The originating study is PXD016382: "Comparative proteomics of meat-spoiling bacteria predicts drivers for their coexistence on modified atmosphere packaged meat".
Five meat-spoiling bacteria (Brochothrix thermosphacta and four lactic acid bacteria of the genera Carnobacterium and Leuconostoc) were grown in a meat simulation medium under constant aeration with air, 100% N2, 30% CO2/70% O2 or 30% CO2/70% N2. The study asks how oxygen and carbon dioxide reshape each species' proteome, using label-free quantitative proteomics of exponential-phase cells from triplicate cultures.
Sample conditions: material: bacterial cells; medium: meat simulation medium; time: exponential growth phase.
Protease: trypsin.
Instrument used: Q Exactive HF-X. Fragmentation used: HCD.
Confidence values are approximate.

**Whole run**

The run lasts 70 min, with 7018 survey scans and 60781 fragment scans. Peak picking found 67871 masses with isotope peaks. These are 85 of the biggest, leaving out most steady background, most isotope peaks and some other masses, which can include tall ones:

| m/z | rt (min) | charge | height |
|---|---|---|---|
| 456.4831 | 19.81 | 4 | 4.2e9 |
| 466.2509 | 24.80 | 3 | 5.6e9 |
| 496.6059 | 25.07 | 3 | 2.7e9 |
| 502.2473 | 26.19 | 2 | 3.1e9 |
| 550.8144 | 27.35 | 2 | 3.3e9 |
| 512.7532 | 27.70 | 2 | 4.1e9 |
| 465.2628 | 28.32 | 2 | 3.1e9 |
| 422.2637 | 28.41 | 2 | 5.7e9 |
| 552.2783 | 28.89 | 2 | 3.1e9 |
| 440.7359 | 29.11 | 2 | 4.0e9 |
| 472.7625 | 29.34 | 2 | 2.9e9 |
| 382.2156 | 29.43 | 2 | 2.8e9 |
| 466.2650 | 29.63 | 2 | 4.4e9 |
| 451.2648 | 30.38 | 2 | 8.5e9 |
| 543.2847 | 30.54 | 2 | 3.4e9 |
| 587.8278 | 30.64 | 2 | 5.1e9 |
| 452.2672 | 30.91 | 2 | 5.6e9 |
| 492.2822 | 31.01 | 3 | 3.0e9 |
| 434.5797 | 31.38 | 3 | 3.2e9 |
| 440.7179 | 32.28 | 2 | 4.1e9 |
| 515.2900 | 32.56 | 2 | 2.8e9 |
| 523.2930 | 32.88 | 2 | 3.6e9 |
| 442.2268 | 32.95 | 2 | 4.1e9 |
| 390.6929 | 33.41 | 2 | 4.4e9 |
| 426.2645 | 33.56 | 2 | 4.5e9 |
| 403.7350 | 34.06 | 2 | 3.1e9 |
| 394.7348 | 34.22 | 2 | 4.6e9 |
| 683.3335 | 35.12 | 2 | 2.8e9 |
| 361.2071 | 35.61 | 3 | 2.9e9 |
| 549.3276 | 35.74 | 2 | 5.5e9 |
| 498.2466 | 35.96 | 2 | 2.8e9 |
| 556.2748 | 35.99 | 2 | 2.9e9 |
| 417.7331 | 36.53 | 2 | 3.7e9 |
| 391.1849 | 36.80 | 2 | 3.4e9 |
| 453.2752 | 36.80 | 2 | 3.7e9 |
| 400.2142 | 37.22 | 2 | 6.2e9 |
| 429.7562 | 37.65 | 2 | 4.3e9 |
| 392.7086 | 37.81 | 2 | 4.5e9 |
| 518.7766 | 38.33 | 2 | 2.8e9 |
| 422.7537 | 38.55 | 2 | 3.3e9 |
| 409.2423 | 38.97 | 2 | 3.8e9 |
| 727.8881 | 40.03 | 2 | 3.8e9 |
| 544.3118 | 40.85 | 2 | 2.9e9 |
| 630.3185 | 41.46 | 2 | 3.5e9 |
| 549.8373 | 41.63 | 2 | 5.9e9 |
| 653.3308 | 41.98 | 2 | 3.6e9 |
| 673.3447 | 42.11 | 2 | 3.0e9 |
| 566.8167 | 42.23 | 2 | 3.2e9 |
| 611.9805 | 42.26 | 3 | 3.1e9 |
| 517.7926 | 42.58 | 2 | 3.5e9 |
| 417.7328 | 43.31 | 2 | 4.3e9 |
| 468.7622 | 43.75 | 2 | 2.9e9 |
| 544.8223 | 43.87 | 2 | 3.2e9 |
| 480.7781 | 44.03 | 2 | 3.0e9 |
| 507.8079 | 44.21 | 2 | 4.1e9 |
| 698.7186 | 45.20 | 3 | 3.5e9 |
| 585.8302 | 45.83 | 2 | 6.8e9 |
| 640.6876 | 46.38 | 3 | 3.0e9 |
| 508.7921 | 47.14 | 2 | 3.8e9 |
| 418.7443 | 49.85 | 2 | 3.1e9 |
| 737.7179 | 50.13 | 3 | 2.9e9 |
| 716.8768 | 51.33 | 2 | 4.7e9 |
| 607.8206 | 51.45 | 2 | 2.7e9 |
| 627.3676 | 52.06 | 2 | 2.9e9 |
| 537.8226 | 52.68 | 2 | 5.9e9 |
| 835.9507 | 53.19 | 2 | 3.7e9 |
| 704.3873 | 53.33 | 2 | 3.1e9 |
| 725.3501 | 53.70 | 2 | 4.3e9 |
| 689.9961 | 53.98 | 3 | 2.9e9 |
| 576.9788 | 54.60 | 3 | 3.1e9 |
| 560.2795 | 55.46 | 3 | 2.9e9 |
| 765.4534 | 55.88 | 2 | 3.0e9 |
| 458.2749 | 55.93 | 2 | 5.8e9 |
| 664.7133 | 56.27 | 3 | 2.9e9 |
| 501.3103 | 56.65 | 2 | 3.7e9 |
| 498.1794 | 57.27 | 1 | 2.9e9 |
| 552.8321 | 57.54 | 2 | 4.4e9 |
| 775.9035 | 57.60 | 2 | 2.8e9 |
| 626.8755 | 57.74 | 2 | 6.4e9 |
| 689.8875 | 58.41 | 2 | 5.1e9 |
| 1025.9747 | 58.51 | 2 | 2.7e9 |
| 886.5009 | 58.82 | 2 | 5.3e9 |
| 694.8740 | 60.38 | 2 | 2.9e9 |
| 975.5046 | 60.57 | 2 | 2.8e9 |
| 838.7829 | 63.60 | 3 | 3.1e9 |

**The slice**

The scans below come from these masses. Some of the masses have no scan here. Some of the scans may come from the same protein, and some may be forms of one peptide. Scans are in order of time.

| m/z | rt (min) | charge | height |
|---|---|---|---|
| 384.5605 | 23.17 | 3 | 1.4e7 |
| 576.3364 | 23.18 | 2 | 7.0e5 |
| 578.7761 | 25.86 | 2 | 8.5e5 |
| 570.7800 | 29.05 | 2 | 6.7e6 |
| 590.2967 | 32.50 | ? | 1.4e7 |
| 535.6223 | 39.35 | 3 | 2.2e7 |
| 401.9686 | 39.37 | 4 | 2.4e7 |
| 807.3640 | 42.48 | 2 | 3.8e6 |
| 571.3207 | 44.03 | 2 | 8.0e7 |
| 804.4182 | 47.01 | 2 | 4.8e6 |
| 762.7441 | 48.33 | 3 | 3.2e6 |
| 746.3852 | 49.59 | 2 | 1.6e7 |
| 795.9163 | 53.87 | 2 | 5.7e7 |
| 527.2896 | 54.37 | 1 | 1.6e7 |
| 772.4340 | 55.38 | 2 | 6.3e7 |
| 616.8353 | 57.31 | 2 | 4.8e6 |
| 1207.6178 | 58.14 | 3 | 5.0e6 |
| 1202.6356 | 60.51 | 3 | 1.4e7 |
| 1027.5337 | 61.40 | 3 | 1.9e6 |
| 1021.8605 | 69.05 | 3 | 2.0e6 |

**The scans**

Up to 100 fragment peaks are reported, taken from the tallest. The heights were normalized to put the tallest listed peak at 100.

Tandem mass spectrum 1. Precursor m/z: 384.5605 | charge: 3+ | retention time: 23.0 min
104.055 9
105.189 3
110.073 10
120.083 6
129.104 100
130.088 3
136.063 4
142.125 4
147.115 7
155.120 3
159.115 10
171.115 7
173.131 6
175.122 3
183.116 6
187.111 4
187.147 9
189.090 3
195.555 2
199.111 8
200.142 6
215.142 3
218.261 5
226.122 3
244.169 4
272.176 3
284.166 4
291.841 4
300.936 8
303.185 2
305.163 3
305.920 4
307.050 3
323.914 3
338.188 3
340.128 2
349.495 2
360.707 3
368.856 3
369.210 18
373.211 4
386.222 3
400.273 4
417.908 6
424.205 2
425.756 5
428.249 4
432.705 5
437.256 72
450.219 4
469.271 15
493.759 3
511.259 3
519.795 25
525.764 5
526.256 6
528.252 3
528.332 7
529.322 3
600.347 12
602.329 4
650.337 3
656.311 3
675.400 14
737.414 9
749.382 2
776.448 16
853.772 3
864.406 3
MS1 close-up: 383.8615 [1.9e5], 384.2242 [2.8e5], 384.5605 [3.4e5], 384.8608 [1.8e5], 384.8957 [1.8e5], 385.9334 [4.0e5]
Rank 1: LTSLHARPEK
Match probability: 0.99
Protein: NAD(P)H-binding protein (KII88_02290, A0AB35FXS1)
Ion assignments: 147.115 y(1) | 373.211 y(3) | 187.111 y(3)²⁺ | 529.322 y(4) | 600.347 y(5) | 737.414 y(6) | 369.210 y(6)²⁺ | 425.756 y(7)²⁺ | 469.271 y(8)²⁺ | 519.795 y(9)²⁺ | 215.142 b(2) | 129.104 y(1)-H2O | 130.088 y(1)-NH3 | 284.166 b(3)-H2O | 187.147 a(2) | 338.188 int(SLH) | 110.073 imm H

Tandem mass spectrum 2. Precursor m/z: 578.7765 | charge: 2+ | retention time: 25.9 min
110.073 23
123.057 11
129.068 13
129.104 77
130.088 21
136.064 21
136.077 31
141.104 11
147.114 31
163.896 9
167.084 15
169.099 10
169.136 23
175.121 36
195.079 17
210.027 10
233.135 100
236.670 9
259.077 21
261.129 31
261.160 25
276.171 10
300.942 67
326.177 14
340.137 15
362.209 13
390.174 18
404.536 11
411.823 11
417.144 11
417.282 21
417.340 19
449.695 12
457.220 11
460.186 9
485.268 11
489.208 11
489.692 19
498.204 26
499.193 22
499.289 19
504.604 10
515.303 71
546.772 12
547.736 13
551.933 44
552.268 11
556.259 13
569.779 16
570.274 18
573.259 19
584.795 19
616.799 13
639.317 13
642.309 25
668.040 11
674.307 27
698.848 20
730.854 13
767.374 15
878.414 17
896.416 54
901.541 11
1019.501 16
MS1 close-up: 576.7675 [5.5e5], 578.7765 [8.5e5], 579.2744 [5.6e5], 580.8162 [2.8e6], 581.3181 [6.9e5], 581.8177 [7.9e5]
Rank 1: M(ox)IEQNYTNK
Match probability: 0.99
Protein: 3-oxoacyl-ACP reductase (KII88_05905, A0AB35FZH1)
Ion assignments: 147.114 y(1) | 261.160 y(2) | 362.209 y(3) | 639.317 y(5) | 767.374 y(6) | 896.416 y(7) | 261.129 b(2) | 390.174 b(3) | 129.104 y(1)-H2O | 130.088 y(1)-NH3 | 878.414 y(7)-H2O | 326.177 b(3)-CH4SO | 233.135 a(2) | 546.772 precursor-CH4SO²⁺ | 569.779 precursor-H2O²⁺ | 136.077 imm Y

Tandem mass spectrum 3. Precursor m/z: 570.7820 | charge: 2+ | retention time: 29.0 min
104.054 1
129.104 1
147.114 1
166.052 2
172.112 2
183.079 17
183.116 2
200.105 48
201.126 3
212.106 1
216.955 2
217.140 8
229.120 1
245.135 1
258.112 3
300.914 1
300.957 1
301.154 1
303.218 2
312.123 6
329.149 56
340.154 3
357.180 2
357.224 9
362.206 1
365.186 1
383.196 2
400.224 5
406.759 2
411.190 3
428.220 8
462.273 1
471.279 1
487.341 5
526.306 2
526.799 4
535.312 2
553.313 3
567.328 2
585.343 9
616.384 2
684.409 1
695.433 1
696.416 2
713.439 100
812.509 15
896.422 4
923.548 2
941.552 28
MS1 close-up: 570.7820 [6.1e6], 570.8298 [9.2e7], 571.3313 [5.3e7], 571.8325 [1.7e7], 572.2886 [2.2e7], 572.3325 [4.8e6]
Against scan 2, this peptide measures about 15.99 Da lighter. Shared peaks include scan 2's y(1), y(3) and y(7). Moved by the same mass: scan 2's b(2) to 245.135.
Rank 1: MIEQNYTNK
Match probability: 0.90
Protein: 3-oxoacyl-ACP reductase (KII88_05905, A0AB35FZH1)
Ion assignments: 147.114 y(1) | 362.206 y(3) | 896.422 y(7) | 245.135 b(2) | 129.104 y(1)-H2O | 217.140 a(2) | 104.054 imm M

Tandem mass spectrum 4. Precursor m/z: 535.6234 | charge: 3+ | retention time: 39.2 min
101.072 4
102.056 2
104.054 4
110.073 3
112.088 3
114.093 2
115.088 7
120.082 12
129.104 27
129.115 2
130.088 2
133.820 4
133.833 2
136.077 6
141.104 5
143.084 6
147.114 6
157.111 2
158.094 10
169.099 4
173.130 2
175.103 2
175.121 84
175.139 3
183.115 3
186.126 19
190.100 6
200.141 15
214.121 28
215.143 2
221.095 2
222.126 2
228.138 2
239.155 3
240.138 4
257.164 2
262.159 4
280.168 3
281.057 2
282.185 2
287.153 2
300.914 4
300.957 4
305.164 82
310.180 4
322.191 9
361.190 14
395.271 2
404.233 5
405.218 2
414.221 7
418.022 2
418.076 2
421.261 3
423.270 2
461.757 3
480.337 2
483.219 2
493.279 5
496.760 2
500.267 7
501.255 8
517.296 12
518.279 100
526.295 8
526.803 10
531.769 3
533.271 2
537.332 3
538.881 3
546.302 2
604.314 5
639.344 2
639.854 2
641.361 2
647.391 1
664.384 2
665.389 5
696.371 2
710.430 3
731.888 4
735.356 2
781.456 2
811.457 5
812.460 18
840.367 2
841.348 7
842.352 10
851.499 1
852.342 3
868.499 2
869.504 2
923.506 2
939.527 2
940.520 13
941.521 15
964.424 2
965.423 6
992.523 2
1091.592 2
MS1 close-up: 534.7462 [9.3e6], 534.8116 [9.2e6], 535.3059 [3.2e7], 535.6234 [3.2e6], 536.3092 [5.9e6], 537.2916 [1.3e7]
Rank 1: AAANSVVNAMHHVGVK
Match probability: 0.90
Protein: a variant or close relative of NAD(P)H-binding protein (KII88_02290, A0AB35FXS1)
Ion assignments: 147.114 y(1) | 992.523 y(9) | 496.760 y(9)²⁺ | 1091.592 y(10) | 546.302 y(10)²⁺ | 639.344 y(12)²⁺ | 696.371 y(13)²⁺ | 731.888 y(14)²⁺ | 143.084 b(2) | 214.121 b(3) | 129.104 y(1)-H2O | 130.088 y(1)-NH3 | 115.088 a(2) | 186.126 a(3) | 104.054 imm M | 110.073 imm H

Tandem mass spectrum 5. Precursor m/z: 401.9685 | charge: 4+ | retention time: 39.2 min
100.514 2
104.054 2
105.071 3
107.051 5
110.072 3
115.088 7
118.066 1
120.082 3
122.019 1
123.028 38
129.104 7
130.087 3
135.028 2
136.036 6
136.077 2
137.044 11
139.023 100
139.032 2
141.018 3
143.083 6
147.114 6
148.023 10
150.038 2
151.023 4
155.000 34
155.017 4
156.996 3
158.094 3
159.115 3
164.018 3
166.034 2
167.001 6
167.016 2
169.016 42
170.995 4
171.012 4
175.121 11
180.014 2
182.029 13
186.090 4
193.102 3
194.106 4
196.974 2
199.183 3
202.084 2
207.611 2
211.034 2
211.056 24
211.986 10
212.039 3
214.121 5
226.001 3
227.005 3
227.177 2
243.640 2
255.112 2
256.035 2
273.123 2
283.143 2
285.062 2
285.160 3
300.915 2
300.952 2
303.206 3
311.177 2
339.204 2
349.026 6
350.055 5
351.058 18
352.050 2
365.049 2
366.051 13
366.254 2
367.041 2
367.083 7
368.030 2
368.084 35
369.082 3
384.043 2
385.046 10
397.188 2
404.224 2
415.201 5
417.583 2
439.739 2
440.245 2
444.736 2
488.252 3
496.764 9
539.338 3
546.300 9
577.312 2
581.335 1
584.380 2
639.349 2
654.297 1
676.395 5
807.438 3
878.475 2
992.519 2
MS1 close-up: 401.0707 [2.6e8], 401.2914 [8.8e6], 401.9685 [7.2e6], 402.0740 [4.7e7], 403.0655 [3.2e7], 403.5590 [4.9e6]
The same neutral mass as scan 4, in a different charge state and at about the same time. The peaks in common include that scan's b(2), b(3), y(1), y(9), y(9)²⁺, y(10)²⁺ and y(12)²⁺.
Rank 1: AAANSVVNAMHHVGVK
Match probability: 0.90
Protein: a variant or close relative of NAD(P)H-binding protein (KII88_02290, A0AB35FXS1)
Ion assignments: 147.114 y(1) | 303.206 y(3) | 539.338 y(5) | 676.395 y(6) | 807.438 y(7) | 404.224 y(7)²⁺ | 878.475 y(8) | 439.739 y(8)²⁺ | 992.519 y(9) | 496.764 y(9)²⁺ | 546.300 y(10)²⁺ | 639.349 y(12)²⁺ | 143.083 b(2) | 214.121 b(3) | 415.201 b(5) | 129.104 y(1)-H2O | 130.087 y(1)-NH3 | 488.252 y(9)-NH3²⁺ | 397.188 b(5)-H2O | 115.088 a(2) | 104.054 imm M | 110.072 imm H

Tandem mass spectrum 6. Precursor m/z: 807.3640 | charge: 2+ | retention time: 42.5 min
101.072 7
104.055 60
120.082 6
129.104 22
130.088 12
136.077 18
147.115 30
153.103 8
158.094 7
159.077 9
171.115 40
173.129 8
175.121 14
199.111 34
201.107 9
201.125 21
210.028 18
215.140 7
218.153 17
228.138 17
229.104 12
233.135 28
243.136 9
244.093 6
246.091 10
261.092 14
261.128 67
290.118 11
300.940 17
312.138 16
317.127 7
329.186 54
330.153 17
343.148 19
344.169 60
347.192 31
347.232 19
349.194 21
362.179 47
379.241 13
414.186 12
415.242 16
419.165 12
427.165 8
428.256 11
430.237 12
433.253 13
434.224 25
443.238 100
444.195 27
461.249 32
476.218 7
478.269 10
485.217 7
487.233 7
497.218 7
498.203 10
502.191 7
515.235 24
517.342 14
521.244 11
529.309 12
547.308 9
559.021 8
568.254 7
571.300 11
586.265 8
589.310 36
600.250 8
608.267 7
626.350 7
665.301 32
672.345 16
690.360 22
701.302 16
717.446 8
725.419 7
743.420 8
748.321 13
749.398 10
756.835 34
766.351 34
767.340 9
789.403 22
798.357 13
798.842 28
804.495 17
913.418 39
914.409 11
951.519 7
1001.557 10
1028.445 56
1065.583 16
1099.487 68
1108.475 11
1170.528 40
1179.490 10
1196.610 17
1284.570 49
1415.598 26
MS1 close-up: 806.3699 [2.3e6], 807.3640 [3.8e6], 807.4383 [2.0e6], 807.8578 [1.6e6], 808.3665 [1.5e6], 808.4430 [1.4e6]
Rank 1: TPMNAADFTGSGDMAK
Match probability: 0.99
Protein: 3-oxoacyl-ACP reductase (KII88_05905, A0AB35FZH1)
Ion assignments: 147.115 y(1) | 218.153 y(2) | 349.194 y(3) | 521.244 y(5) | 665.301 y(7) | 766.351 y(8) | 913.418 y(9) | 1028.445 y(10) | 1099.487 y(11) | 1170.528 y(12) | 1284.570 y(13) | 1415.598 y(14) | 756.835 y(15)²⁺ | 199.111 b(2) | 330.153 b(3) | 444.195 b(4) | 515.235 b(5) | 586.265 b(6) | 701.302 b(7) | 129.104 y(1)-H2O | 130.088 y(1)-NH3 | 201.125 y(2)-NH3 | 748.321 y(15)-NH3²⁺ | 312.138 b(3)-H2O | 427.165 b(4)-NH3 | 497.218 b(5)-H2O | 498.203 b(5)-NH3 | 171.115 a(2) | 798.357 precursor-H2O²⁺ | 798.842 precursor-NH3²⁺ | 201.107 int(PM-CO) | 229.104 int(PM) | 246.091 int(MN) | 343.148 int(PMN) | 414.186 int(PMNA) | 600.250 int(PMNAAD) | 104.055 imm M | 120.082 imm F
Looks chimeric with: SAMEMNM(ox)STVAVTVK [z=2] - 159.077 b(2) | 290.118 b(3) | 347.232 y(3) | 419.165 b(4) | 517.342 y(5) | 804.495 y(8) | 1196.610 y(11)

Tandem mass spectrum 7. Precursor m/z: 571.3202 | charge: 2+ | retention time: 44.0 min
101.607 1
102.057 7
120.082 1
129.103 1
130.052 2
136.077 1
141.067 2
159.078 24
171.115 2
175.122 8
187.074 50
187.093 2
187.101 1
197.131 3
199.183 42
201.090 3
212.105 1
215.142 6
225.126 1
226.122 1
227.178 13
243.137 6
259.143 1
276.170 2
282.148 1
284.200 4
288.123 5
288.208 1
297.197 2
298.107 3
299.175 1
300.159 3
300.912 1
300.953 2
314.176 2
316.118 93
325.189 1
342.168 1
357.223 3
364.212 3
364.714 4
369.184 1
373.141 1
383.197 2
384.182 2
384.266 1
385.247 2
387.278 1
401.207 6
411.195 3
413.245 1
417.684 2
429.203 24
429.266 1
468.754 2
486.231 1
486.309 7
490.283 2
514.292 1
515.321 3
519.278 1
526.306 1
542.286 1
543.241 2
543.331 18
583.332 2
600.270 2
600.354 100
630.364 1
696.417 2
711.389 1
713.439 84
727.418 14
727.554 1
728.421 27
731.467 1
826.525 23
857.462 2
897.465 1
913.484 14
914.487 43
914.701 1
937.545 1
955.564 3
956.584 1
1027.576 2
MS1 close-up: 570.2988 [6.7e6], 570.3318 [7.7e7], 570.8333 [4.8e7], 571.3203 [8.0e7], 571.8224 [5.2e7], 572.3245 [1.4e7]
Rank 1: DAEIIGGPITR
Match probability: 0.99
Protein: NAD(P)H-binding protein (KII88_02290, A0AB35FXS1)
Ion assignments: 175.122 y(1) | 276.170 y(2) | 486.309 y(4) | 543.331 y(5) | 600.354 y(6) | 713.439 y(7) | 357.223 y(7)²⁺ | 826.525 y(8) | 955.564 y(9) | 187.074 b(2) | 316.118 b(3) | 429.203 b(4) | 542.286 b(5) | 259.143 y(2)-NH3 | 526.306 y(5)-NH3 | 583.332 y(6)-NH3 | 696.417 y(7)-NH3 | 298.107 b(3)-H2O | 411.195 b(4)-H2O | 159.078 a(2) | 288.123 a(3) | 401.207 a(4) | 514.292 a(5) | 171.115 int(IG) | 197.131 int(IT-H2O) | 201.090 int(AE) | 212.105 int(GGP) | 215.142 int(IT) | 225.126 int(EI-H2O) | 243.137 int(EI) | 314.176 int(AEI) | 325.189 int(IGGP) | 102.057 imm E
Looks chimeric with: LIGEPNEVLR [z=2] - 227.178 b(2) | 284.200 b(3) | 288.208 y(2) | 387.278 y(3) | 413.245 b(4) | 630.364 y(5) | 727.418 y(6) | 913.484 y(8)

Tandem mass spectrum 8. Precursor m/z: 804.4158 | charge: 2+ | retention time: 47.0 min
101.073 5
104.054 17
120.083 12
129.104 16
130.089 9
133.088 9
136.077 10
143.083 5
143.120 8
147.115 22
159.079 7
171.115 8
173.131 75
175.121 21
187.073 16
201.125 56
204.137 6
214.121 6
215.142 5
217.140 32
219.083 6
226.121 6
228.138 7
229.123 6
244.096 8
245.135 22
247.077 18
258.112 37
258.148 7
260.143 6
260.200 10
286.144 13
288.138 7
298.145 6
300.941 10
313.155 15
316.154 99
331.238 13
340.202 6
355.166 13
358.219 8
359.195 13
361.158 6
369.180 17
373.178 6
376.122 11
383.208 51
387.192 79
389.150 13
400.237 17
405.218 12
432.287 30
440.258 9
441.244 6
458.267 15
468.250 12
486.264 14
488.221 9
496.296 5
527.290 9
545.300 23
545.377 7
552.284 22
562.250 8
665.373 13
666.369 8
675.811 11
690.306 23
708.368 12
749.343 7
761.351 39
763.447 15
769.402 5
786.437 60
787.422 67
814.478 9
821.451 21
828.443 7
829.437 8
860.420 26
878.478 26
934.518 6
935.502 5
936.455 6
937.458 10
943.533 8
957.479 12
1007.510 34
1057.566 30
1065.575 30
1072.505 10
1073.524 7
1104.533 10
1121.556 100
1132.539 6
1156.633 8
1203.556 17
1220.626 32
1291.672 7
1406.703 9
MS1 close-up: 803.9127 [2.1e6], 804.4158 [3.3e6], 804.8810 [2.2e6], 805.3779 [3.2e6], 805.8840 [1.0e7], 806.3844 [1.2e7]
Rank 1: SLDAVNEDAM(ox)ITALK selected as M+1
Match probability: 0.99
Protein: NAD(P)H-binding protein (KII88_02290, A0AB35FXS1)
Ion assignments: 147.115 y(1) | 260.200 y(2) | 331.238 y(3) | 432.287 y(4) | 545.377 y(5) | 763.447 y(7) | 878.478 y(8) | 1007.510 y(9) | 1121.556 y(10) | 1220.626 y(11) | 1291.672 y(12) | 1406.703 y(13) | 201.125 b(2) | 316.154 b(3) | 387.192 b(4) | 486.264 b(5) | 129.104 y(1)-H2O | 130.089 y(1)-NH3 | 814.478 y(8)-CH4SO | 1057.566 y(10)-CH4SO | 1104.533 y(10)-NH3 | 552.284 y(10)-H2O²⁺ | 1156.633 y(11)-CH4SO | 298.145 b(3)-H2O | 369.180 b(4)-H2O | 468.250 b(5)-H2O | 173.131 a(2) | 359.195 a(4) | 458.267 a(5) | 143.120 int(AV-CO) | 159.079 int(DA-CO) | 171.115 int(AV) | 187.073 int(DA) | 214.121 int(VN) | 215.142 int(IT) | 219.083 int(AM(ox)) | 229.123 int(LD) | 244.096 int(NE) | 286.144 int(DAV) | 104.054 imm M

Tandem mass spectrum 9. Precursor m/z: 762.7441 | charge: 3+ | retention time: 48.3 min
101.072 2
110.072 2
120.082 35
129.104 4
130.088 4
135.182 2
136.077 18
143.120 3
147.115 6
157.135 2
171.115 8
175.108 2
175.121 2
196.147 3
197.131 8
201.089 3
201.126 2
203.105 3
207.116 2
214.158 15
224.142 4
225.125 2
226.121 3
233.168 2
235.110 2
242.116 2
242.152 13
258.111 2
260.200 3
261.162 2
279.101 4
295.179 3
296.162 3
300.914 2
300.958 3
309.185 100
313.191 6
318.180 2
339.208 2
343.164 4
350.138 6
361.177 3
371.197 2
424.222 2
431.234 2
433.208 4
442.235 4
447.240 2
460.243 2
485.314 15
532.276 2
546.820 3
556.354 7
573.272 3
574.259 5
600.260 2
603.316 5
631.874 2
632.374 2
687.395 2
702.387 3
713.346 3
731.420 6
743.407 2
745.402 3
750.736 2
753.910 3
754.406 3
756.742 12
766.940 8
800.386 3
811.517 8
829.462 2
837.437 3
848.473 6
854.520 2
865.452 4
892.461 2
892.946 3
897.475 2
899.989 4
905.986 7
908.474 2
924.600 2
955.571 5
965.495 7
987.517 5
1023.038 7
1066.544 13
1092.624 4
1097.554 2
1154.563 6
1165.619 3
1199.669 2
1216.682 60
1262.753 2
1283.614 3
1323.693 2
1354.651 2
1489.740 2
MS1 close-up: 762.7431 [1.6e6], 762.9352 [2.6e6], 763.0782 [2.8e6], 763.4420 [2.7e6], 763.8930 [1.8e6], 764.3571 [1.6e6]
Rank 1: QLAYDYAAQGLHTNAIAPGAIK
Match probability: 0.99
Protein: 3-oxoacyl-ACP reductase (KII88_05905, A0AB35FZH1)
Ion assignments: 147.115 y(1) | 260.200 y(2) | 485.314 y(5) | 556.354 y(6) | 854.520 y(9) | 955.571 y(10) | 1092.624 y(11) | 546.820 y(11)²⁺ | 631.874 y(13)²⁺ | 731.420 y(15)²⁺ | 766.940 y(16)²⁺ | 848.473 y(17)²⁺ | 905.986 y(18)²⁺ | 987.517 y(19)²⁺ | 1023.038 y(20)²⁺ | 242.152 b(2) | 313.191 b(3) | 129.104 y(1)-H2O | 130.088 y(1)-NH3 | 687.395 y(14)-NH3²⁺ | 897.475 y(18)-NH3²⁺ | 224.142 b(2)-H2O | 225.125 b(2)-NH3 | 295.179 b(3)-H2O | 296.162 b(3)-NH3 | 573.272 b(5)-H2O | 574.259 b(5)-NH3 | 800.386 b(15)-H2O²⁺ | 892.461 b(17)-H2O²⁺ | 892.946 b(17)-NH3²⁺ | 101.072 a(1) | 214.158 a(2) | 756.742 precursor-H2O³⁺ | 226.121 int(APG) | 339.208 int(IAPG) | 350.138 int(AYD) | 110.072 imm H | 136.077 imm Y | 632.374 y(13)²⁺ 13C
Looks chimeric with: VAAEGMTYVAVDGNK [z=2] - 171.115 b(2) | 318.180 y(3) | 371.197 b(4) | 433.208 y(4) | 532.276 y(5) | 603.316 y(6) | 702.387 y(7) | 865.452 y(8) | 1154.563 y(11) | 1283.614 y(12) | 1354.651 y(13)

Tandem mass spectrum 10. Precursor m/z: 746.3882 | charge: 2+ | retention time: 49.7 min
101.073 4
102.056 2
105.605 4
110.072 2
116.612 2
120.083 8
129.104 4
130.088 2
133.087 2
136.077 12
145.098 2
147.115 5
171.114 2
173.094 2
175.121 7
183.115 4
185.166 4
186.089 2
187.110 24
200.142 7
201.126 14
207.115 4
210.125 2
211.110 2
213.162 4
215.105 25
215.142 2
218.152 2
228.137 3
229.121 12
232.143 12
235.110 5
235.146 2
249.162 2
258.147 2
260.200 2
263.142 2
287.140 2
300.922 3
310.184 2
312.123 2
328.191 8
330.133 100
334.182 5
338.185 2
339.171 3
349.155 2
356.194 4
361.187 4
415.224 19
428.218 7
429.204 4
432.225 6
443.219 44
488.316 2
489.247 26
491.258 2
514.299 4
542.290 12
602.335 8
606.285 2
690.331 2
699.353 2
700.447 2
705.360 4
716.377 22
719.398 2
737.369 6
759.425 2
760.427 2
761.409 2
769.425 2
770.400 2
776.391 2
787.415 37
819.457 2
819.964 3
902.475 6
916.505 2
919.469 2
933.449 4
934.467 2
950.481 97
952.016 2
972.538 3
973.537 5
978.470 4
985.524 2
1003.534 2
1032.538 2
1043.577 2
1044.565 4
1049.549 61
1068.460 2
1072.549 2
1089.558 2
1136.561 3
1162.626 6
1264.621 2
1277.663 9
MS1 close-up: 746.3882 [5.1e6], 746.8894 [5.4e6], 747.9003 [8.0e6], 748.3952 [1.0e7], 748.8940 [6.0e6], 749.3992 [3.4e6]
Rank 1: DVDIVYANIGAEGR
Match probability: 0.99
Protein: NAD(P)H-binding protein (KII88_02290, A0AB35FXS1)
Ion assignments: 175.121 y(1) | 232.143 y(2) | 361.187 y(3) | 432.225 y(4) | 489.247 y(5) | 602.335 y(6) | 716.377 y(7) | 787.415 y(8) | 950.481 y(9) | 1049.549 y(10) | 1162.626 y(11) | 1277.663 y(12) | 215.105 b(2) | 330.133 b(3) | 443.219 b(4) | 542.290 b(5) | 705.360 b(6) | 776.391 b(7) | 699.353 y(7)-NH3 | 933.449 y(9)-NH3 | 312.123 b(3)-H2O | 187.110 a(2) | 415.224 a(4) | 171.114 int(IG) | 185.166 int(IV-CO) | 186.089 int(AN) | 200.142 int(NI-CO) | 201.126 int(DI-CO) | 207.115 int(YA-CO) | 213.162 int(IV) | 228.137 int(NI) | 229.121 int(DI) | 235.110 int(YA) | 235.146 int(VY-CO) | 263.142 int(VY) | 328.191 int(VDI) | 334.182 int(VYA) | 349.155 int(YAN) | 491.258 int(DIVY) | 102.056 imm E | 136.077 imm Y

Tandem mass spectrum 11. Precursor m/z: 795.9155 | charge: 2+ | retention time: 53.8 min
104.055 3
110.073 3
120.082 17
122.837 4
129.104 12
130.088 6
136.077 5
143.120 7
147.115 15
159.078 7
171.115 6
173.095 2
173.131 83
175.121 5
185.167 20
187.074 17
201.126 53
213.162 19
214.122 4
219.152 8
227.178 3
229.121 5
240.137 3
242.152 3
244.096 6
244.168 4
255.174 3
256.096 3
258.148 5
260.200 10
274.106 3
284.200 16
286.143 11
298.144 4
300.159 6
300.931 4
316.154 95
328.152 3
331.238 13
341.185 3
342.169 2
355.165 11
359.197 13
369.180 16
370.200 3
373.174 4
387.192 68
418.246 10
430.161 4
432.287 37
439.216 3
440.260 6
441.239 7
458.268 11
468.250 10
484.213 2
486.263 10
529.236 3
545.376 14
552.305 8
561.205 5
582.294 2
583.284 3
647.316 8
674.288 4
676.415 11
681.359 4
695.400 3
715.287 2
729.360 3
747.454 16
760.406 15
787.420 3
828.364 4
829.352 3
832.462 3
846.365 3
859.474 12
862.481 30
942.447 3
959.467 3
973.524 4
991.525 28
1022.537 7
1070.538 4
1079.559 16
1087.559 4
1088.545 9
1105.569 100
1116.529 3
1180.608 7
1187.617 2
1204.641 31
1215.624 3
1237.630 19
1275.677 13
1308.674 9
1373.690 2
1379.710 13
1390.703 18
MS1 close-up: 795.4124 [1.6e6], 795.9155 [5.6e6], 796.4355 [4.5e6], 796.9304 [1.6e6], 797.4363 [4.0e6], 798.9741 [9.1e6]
Rank 1: SLDAVNEDAMITALK
Match probability: 0.99
Protein: NAD(P)H-binding protein (KII88_02290, A0AB35FXS1)
Ion assignments: 147.115 y(1) | 260.200 y(2) | 331.238 y(3) | 432.287 y(4) | 545.376 y(5) | 676.415 y(6) | 747.454 y(7) | 862.481 y(8) | 991.525 y(9) | 1105.569 y(10) | 1204.641 y(11) | 1275.677 y(12) | 1390.703 y(13) | 201.126 b(2) | 316.154 b(3) | 387.192 b(4) | 486.263 b(5) | 129.104 y(1)-H2O | 130.088 y(1)-NH3 | 1087.559 y(10)-H2O | 1088.545 y(10)-NH3 | 1187.617 y(11)-NH3 | 1373.690 y(13)-NH3 | 298.144 b(3)-H2O | 369.180 b(4)-H2O | 468.250 b(5)-H2O | 582.294 b(6)-H2O | 583.284 b(6)-NH3 | 173.131 a(2) | 359.197 a(4) | 458.268 a(5) | 143.120 int(AV-CO) | 159.078 int(DA-CO) | 171.115 int(AV) | 173.095 int(TA) | 187.074 int(DA) | 214.122 int(VN) | 229.121 int(LD) | 244.096 int(NE) | 286.143 int(DAV) | 300.159 int(LDA) | 430.161 int(NEDA) | 104.055 imm M
Looks chimeric with: IVAAGTGYVLNDGSVR [z=2] - 175.121 y(1) | 213.162 b(2) | 284.200 b(3) | 418.246 y(4) | 647.316 y(6) | 760.406 y(7) | 832.462 b(9) | 859.474 y(8) | 1022.537 y(9) | 1079.559 y(10) | 1180.608 y(11) | 1237.630 y(12) | 1308.674 y(13) | 1379.710 y(14)

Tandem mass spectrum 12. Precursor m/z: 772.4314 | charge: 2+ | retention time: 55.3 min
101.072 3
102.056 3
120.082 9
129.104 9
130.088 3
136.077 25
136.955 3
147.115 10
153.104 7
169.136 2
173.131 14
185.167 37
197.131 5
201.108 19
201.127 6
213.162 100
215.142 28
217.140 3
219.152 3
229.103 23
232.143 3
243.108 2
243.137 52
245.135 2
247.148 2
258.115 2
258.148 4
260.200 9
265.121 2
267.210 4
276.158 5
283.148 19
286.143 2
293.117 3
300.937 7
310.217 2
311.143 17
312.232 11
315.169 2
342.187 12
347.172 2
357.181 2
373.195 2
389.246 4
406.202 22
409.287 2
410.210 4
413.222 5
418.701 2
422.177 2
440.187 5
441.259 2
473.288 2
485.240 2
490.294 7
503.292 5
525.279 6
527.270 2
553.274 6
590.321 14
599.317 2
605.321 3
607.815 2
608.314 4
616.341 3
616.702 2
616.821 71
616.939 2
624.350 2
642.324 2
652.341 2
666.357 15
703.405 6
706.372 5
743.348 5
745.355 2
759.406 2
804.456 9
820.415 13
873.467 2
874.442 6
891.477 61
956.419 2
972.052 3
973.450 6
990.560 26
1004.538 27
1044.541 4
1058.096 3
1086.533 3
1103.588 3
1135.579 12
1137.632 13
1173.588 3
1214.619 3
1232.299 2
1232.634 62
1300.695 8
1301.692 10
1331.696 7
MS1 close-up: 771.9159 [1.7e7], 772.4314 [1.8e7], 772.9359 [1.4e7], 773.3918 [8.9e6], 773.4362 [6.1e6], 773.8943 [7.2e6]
Rank 1: LVVPMLANTDTEIK
Match probability: 0.99
Protein: NAD(P)H-binding protein (KII88_02290, A0AB35FXS1)
Ion assignments: 147.115 y(1) | 260.200 y(2) | 389.246 y(3) | 490.294 y(4) | 605.321 y(5) | 706.372 y(6) | 820.415 y(7) | 1004.538 y(9) | 1135.579 y(10) | 1232.634 y(11) | 616.821 y(11)²⁺ | 1331.696 y(12) | 666.357 y(12)²⁺ | 213.162 b(2) | 312.232 b(3) | 409.287 b(4) | 129.104 y(1)-H2O | 130.088 y(1)-NH3 | 1214.619 y(11)-H2O | 607.815 y(11)-H2O²⁺ | 608.314 y(11)-NH3²⁺ | 185.167 a(2) | 169.136 int(VP-CO) | 197.131 int(VP) | 201.108 int(PM-CO) | 217.140 int(ML-CO) | 229.103 int(PM) | 245.135 int(ML) | 342.187 int(PML) | 441.259 int(VPML) | 527.270 int(PMLAN) | 102.056 imm E
Looks chimeric with: LEYFVSTLSNIEK [z=2] - 243.137 b(2) | 276.158 y(2) | 406.202 b(3) | 503.292 y(4) | 553.274 b(4) | 590.321 y(5) | 652.341 b(5) | 703.405 y(6) | 804.456 y(7) | 990.560 y(9) | 1137.632 y(10) | 1300.695 y(11)

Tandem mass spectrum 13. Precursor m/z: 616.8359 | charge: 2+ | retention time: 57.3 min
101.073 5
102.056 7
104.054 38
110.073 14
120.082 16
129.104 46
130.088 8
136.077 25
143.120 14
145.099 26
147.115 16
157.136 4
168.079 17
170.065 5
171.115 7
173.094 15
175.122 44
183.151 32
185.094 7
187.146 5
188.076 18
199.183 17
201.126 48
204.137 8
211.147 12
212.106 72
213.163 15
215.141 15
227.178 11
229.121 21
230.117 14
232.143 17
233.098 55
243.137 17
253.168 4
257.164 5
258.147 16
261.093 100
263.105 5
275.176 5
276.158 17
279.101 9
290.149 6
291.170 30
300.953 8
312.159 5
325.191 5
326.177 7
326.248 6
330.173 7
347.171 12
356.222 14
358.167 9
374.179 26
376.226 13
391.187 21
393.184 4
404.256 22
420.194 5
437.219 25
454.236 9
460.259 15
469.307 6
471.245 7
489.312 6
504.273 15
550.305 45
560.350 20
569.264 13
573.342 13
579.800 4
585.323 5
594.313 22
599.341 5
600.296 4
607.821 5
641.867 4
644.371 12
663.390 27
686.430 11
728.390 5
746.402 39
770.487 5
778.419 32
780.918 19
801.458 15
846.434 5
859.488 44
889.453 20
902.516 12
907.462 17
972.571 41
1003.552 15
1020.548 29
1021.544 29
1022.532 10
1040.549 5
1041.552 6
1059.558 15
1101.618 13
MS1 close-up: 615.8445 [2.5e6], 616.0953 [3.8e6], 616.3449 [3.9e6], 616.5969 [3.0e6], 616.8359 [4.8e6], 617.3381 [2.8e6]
Rank 1: MEIIELIDEK
Match probability: 0.99
Protein: Ribosomal RNA large subunit methyltransferase H (rlmH, A0AB35G204)
Ion assignments: 147.115 y(1) | 276.158 y(2) | 391.187 y(3) | 504.273 y(4) | 746.402 y(6) | 859.488 y(7) | 972.571 y(8) | 1101.618 y(9) | 261.093 b(2) | 374.179 b(3) | 129.104 y(1)-H2O | 130.088 y(1)-NH3 | 258.147 y(2)-H2O | 599.341 y(5)-H2O | 728.390 y(6)-H2O | 233.098 a(2) | 356.222 int(EII) | 358.167 int(IDE) | 469.307 int(IIEL) | 102.056 imm E | 104.054 imm M
Looks chimeric with: YDIKPLVTLSHYEMPIALTQK [z=4] - 275.176 y(2) | 279.101 b(2) | 376.226 y(3) | 489.312 y(4) | 560.350 y(5) | 770.487 y(7)

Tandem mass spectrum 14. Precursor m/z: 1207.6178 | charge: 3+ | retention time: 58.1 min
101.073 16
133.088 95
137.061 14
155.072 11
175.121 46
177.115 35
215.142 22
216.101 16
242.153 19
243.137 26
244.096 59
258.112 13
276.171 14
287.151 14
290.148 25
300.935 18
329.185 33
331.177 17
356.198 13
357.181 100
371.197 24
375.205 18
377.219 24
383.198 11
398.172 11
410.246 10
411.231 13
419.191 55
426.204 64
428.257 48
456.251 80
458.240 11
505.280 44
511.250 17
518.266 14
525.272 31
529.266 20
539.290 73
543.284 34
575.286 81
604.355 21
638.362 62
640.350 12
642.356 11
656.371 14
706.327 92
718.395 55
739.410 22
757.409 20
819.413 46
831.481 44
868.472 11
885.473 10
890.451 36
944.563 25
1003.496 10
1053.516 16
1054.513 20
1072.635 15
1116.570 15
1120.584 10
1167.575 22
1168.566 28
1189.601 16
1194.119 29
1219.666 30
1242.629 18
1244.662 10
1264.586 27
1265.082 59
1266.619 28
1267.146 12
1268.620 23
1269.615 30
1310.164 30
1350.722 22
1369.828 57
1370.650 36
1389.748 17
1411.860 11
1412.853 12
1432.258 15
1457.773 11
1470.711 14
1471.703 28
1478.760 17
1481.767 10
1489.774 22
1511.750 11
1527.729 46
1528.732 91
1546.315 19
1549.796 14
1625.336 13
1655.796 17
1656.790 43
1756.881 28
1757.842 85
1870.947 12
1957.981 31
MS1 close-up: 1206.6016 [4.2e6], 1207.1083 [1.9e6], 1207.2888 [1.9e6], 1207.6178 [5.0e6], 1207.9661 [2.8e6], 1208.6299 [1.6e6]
Rank 1: IEQSALDYTIVRPNELIDDNTM(ox)QLLNVQTTR selected as M+1
Match probability: 0.90
Protein: NAD(P)H-binding protein (KII88_02290, A0AB35FXS1)
Ion assignments: 175.121 y(1) | 276.171 y(2) | 377.219 y(3) | 505.280 y(4) | 604.355 y(5) | 718.395 y(6) | 831.481 y(7) | 944.563 y(8) | 1072.635 y(9) | 1219.666 y(10) | 1194.119 y(20)²⁺ | 1350.722 y(23)²⁺ | 1432.258 y(24)²⁺ | 1489.774 y(25)²⁺ | 1546.315 y(26)²⁺ | 1625.336 y(28)²⁺ | 243.137 b(2) | 371.197 b(3) | 529.266 b(5) | 642.356 b(6) | 1389.748 b(12) | 1457.773 y(25)-CH4SO²⁺ | 1003.496 b(9)-H2O | 1116.570 b(10)-H2O | 1549.796 b(27)-NH3²⁺ | 215.142 a(2) | 101.073 imm Q

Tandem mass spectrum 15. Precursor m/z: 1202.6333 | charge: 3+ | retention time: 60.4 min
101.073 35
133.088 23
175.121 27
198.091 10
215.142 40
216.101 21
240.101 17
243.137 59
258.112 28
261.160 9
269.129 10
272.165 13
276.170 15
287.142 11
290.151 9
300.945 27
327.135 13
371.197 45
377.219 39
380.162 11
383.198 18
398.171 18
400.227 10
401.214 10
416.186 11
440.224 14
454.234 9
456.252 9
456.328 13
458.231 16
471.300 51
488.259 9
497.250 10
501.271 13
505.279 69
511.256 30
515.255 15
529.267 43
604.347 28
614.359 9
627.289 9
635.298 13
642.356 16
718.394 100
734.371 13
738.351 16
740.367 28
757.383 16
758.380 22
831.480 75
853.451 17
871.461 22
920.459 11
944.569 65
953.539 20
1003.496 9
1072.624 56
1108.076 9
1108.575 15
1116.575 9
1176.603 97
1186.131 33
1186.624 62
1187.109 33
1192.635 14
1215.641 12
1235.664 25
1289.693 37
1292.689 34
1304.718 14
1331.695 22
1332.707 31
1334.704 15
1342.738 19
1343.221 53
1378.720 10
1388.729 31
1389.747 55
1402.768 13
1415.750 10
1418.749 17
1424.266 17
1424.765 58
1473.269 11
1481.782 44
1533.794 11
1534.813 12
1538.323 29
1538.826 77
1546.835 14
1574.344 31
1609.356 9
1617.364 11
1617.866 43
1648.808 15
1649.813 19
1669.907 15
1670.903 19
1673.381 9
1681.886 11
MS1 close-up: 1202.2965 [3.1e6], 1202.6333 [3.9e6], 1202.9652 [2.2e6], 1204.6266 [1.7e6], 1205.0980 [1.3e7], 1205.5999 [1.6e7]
Rank 1: IEQSALDYTIVRPNELIDDNTMQLLNVQTTR selected as M+2
Match probability: 0.85
Other possibilities: IEQSALDYTIVRPN(deam)ELIDDNTMQLLNVQTTR selected as M+1, 0.10
Protein: NAD(P)H-binding protein (KII88_02290, A0AB35FXS1)
Ion assignments (first sequence): 175.121 y(1) | 276.170 y(2) | 377.219 y(3) | 505.279 y(4) | 604.347 y(5) | 718.394 y(6) | 831.480 y(7) | 944.569 y(8) | 1072.624 y(9) | 1304.718 y(11) | 1418.749 y(12) | 1533.794 y(13) | 1648.808 y(14) | 1108.076 y(19)²⁺ | 1186.131 y(20)²⁺ | 1235.664 y(21)²⁺ | 1342.738 y(23)²⁺ | 1424.266 y(24)²⁺ | 1481.782 y(25)²⁺ | 1538.323 y(26)²⁺ | 1617.364 y(28)²⁺ | 243.137 b(2) | 371.197 b(3) | 458.231 b(4) | 529.267 b(5) | 642.356 b(6) | 757.383 b(7) | 920.459 b(8) | 1389.747 b(12) | 488.259 y(4)-NH3 | 1415.750 y(24)-NH3²⁺ | 1473.269 y(25)-NH3²⁺ | 440.224 b(4)-H2O | 511.256 b(5)-H2O | 1003.496 b(9)-H2O | 1116.575 b(10)-H2O | 1215.641 b(11)-H2O | 215.142 a(2) | 501.271 a(5) | 614.359 a(6) | 198.091 int(QS-H2O) | 216.101 int(QS) | 240.101 int(EQ-H2O) | 258.112 int(EQ) | 272.165 int(SAL) | 400.227 int(QSAL) | 416.186 int(EQSA) | 454.234 int(PNEL) | 497.250 int(RPNE) | 101.073 imm Q | 758.380 b(7) 13C | 1108.575 y(19)²⁺ 13C | 1186.624 y(20)²⁺ 13C | 1424.765 y(24)²⁺ 13C | 1538.826 y(26)²⁺ 13C | 1617.866 y(28)²⁺ 13C | 1649.813 y(14) 13C

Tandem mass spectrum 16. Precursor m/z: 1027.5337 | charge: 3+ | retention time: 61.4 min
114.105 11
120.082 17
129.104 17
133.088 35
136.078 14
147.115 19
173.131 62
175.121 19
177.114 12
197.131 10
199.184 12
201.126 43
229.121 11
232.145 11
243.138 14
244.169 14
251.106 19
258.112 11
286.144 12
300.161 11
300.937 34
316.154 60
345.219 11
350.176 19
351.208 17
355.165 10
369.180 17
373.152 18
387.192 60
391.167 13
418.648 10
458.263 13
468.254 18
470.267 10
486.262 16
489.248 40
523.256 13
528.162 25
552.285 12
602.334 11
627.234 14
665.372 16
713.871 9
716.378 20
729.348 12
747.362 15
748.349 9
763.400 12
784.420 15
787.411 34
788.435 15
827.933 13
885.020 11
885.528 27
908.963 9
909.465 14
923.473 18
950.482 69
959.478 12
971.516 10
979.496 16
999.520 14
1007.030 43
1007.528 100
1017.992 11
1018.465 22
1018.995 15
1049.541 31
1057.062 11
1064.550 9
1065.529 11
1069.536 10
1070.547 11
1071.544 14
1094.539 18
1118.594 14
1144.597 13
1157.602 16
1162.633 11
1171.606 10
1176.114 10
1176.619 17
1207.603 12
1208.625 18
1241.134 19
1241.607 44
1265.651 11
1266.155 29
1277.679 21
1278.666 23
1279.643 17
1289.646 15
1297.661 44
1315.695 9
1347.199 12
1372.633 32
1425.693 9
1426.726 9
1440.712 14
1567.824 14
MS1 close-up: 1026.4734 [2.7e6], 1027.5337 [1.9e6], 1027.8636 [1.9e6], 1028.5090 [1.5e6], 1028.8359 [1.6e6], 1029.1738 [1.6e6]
Rank 1: SLDAVNEDAM(ox)ITALKDVDIVYANIGAEGR selected as M+1
Match probability: 0.99
Protein: NAD(P)H-binding protein (KII88_02290, A0AB35FXS1)
Ion assignments: 175.121 y(1) | 232.145 y(2) | 489.248 y(5) | 602.334 y(6) | 716.378 y(7) | 787.411 y(8) | 950.482 y(9) | 1049.541 y(10) | 1162.633 y(11) | 1118.594 y(21)²⁺ | 1176.114 y(22)²⁺ | 1297.661 y(24)²⁺ | 1347.199 y(25)²⁺ | 201.126 b(2) | 316.154 b(3) | 387.192 b(4) | 486.262 b(5) | 729.348 b(7) | 959.478 b(18)²⁺ | 350.176 y(7)-NH3²⁺ | 1265.651 y(24)-CH4SO²⁺ | 369.180 b(4)-H2O | 468.254 b(5)-H2O | 173.131 a(2) | 458.263 a(5) | 258.112 int(GAE) | 286.144 int(DAV) | 300.161 int(LDA) | 136.078 imm Y | 1176.619 y(22)²⁺ 13C | 1266.155 y(24)-CH4SO²⁺ 13C

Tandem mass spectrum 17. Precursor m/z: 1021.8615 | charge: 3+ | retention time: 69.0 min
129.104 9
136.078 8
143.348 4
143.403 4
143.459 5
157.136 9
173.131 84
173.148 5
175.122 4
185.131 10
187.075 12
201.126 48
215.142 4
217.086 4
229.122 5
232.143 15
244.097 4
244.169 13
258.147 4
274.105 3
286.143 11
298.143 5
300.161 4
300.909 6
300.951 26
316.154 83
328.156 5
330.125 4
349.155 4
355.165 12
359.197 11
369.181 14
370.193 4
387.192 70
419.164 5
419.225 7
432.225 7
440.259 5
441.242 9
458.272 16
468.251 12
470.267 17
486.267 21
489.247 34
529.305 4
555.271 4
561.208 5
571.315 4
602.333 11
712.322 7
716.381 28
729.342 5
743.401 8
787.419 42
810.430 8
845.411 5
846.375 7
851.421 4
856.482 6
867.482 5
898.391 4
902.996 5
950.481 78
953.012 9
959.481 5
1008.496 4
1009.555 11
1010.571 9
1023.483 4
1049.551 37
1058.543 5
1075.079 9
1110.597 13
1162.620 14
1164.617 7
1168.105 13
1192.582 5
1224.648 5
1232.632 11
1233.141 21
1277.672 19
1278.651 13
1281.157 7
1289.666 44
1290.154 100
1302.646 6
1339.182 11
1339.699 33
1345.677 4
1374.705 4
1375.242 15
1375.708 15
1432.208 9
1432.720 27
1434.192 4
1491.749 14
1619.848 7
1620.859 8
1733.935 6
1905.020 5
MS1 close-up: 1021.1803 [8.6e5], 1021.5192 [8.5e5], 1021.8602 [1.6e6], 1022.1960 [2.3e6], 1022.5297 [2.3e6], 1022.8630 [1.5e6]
Compared with scan 11, the neutral mass is about 1472.75 Da heavier. Recurring here: that scan's b(2), b(3), b(4) and b(5). Shifted by that mass: that scan's y(1) to 1619.848 (y(15) here), y(4) to 1905.020 (y(18) here).
Rank 1: SLDAVNEDAMITALKDVDIVYANIGAEGR
Match probability: 0.99
Protein: NAD(P)H-binding protein (KII88_02290, A0AB35FXS1)
Ion assignments: 175.122 y(1) | 232.143 y(2) | 432.225 y(4) | 489.247 y(5) | 602.333 y(6) | 716.381 y(7) | 787.419 y(8) | 950.481 y(9) | 1049.551 y(10) | 1162.620 y(11) | 1277.672 y(12) | 1491.749 y(14) | 1619.848 y(15) | 810.430 y(15)²⁺ | 1905.020 y(18) | 953.012 y(18)²⁺ | 1009.555 y(19)²⁺ | 1075.079 y(20)²⁺ | 1110.597 y(21)²⁺ | 1168.105 y(22)²⁺ | 1232.632 y(23)²⁺ | 1289.666 y(24)²⁺ | 1339.182 y(25)²⁺ | 1374.705 y(26)²⁺ | 1432.208 y(27)²⁺ | 201.126 b(2) | 316.154 b(3) | 387.192 b(4) | 486.267 b(5) | 729.342 b(7) | 1281.157 y(24)-NH3²⁺ | 298.143 b(3)-H2O | 369.181 b(4)-H2O | 468.251 b(5)-H2O | 712.322 b(7)-NH3 | 898.391 b(9)-NH3 | 173.131 a(2) | 359.197 a(4) | 157.136 int(AL-CO) | 185.131 int(AL) | 187.075 int(DA) | 215.142 int(IT) | 229.122 int(LD) | 286.143 int(DAV) | 349.155 int(YAN) | 136.078 imm Y | 1233.141 y(23)²⁺ 13C | 1432.720 y(27)²⁺ 13C | 1620.859 y(15) 13C

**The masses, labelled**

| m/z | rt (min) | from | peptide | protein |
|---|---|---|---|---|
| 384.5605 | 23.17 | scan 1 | LTSLHARPEK | NAD(P)H-binding protein (A0AB35FXS1) |
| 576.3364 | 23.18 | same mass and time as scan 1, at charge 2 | LTSLHARPEK | NAD(P)H-binding protein (A0AB35FXS1) |
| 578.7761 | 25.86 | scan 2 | M(ox)IEQNYTNK | 3-oxoacyl-ACP reductase (A0AB35FZH1) |
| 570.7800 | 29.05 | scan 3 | MIEQNYTNK | 3-oxoacyl-ACP reductase (A0AB35FZH1) |
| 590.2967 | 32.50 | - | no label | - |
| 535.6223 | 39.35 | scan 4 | AAANSVVNAMHHVGVK | a variant or close relative of NAD(P)H-binding protein (A0AB35FXS1) |
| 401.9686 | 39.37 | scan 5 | AAANSVVNAMHHVGVK | a variant or close relative of NAD(P)H-binding protein (A0AB35FXS1) |
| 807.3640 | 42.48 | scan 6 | TPMNAADFTGSGDMAK | 3-oxoacyl-ACP reductase (A0AB35FZH1) |
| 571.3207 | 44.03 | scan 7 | DAEIIGGPITR | NAD(P)H-binding protein (A0AB35FXS1) |
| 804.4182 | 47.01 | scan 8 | SLDAVNEDAM(ox)ITALK selected as M+1 | NAD(P)H-binding protein (A0AB35FXS1) |
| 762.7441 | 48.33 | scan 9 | QLAYDYAAQGLHTNAIAPGAIK | 3-oxoacyl-ACP reductase (A0AB35FZH1) |
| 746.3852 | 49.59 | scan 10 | DVDIVYANIGAEGR | NAD(P)H-binding protein (A0AB35FXS1) |
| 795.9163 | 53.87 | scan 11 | SLDAVNEDAMITALK | NAD(P)H-binding protein (A0AB35FXS1) |
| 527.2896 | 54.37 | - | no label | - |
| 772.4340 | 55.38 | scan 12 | LVVPMLANTDTEIK | NAD(P)H-binding protein (A0AB35FXS1) |
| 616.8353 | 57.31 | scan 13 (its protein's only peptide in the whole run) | MEIIELIDEK | rlmH (rests on one peptide) |
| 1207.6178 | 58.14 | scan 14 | IEQSALDYTIVRPNELIDDNTM(ox)QLLNVQTTR selected as M+1 | NAD(P)H-binding protein (A0AB35FXS1) |
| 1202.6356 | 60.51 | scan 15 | IEQSALDYTIVRPNELIDDNTMQLLNVQTTR selected as M+2 | NAD(P)H-binding protein (A0AB35FXS1) |
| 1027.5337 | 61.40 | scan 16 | SLDAVNEDAM(ox)ITALKDVDIVYANIGAEGR selected as M+1 | NAD(P)H-binding protein (A0AB35FXS1) |
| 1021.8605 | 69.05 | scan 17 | SLDAVNEDAMITALKDVDIVYANIGAEGR | NAD(P)H-binding protein (A0AB35FXS1) |

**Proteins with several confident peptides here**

- Scans 1, 4, 5, 7, 8, 10, 11, 12, 14, 15, 16 and 17: 8 peptides of NAD(P)H-binding protein (KII88_02290, A0AB35FXS1) or of its close relatives.
- Scans 2, 3, 6 and 9: 3 peptides of 3-oxoacyl-ACP reductase (KII88_05905, A0AB35FZH1). These scans cover residues 1-9 and 161-198 of its 245 residues.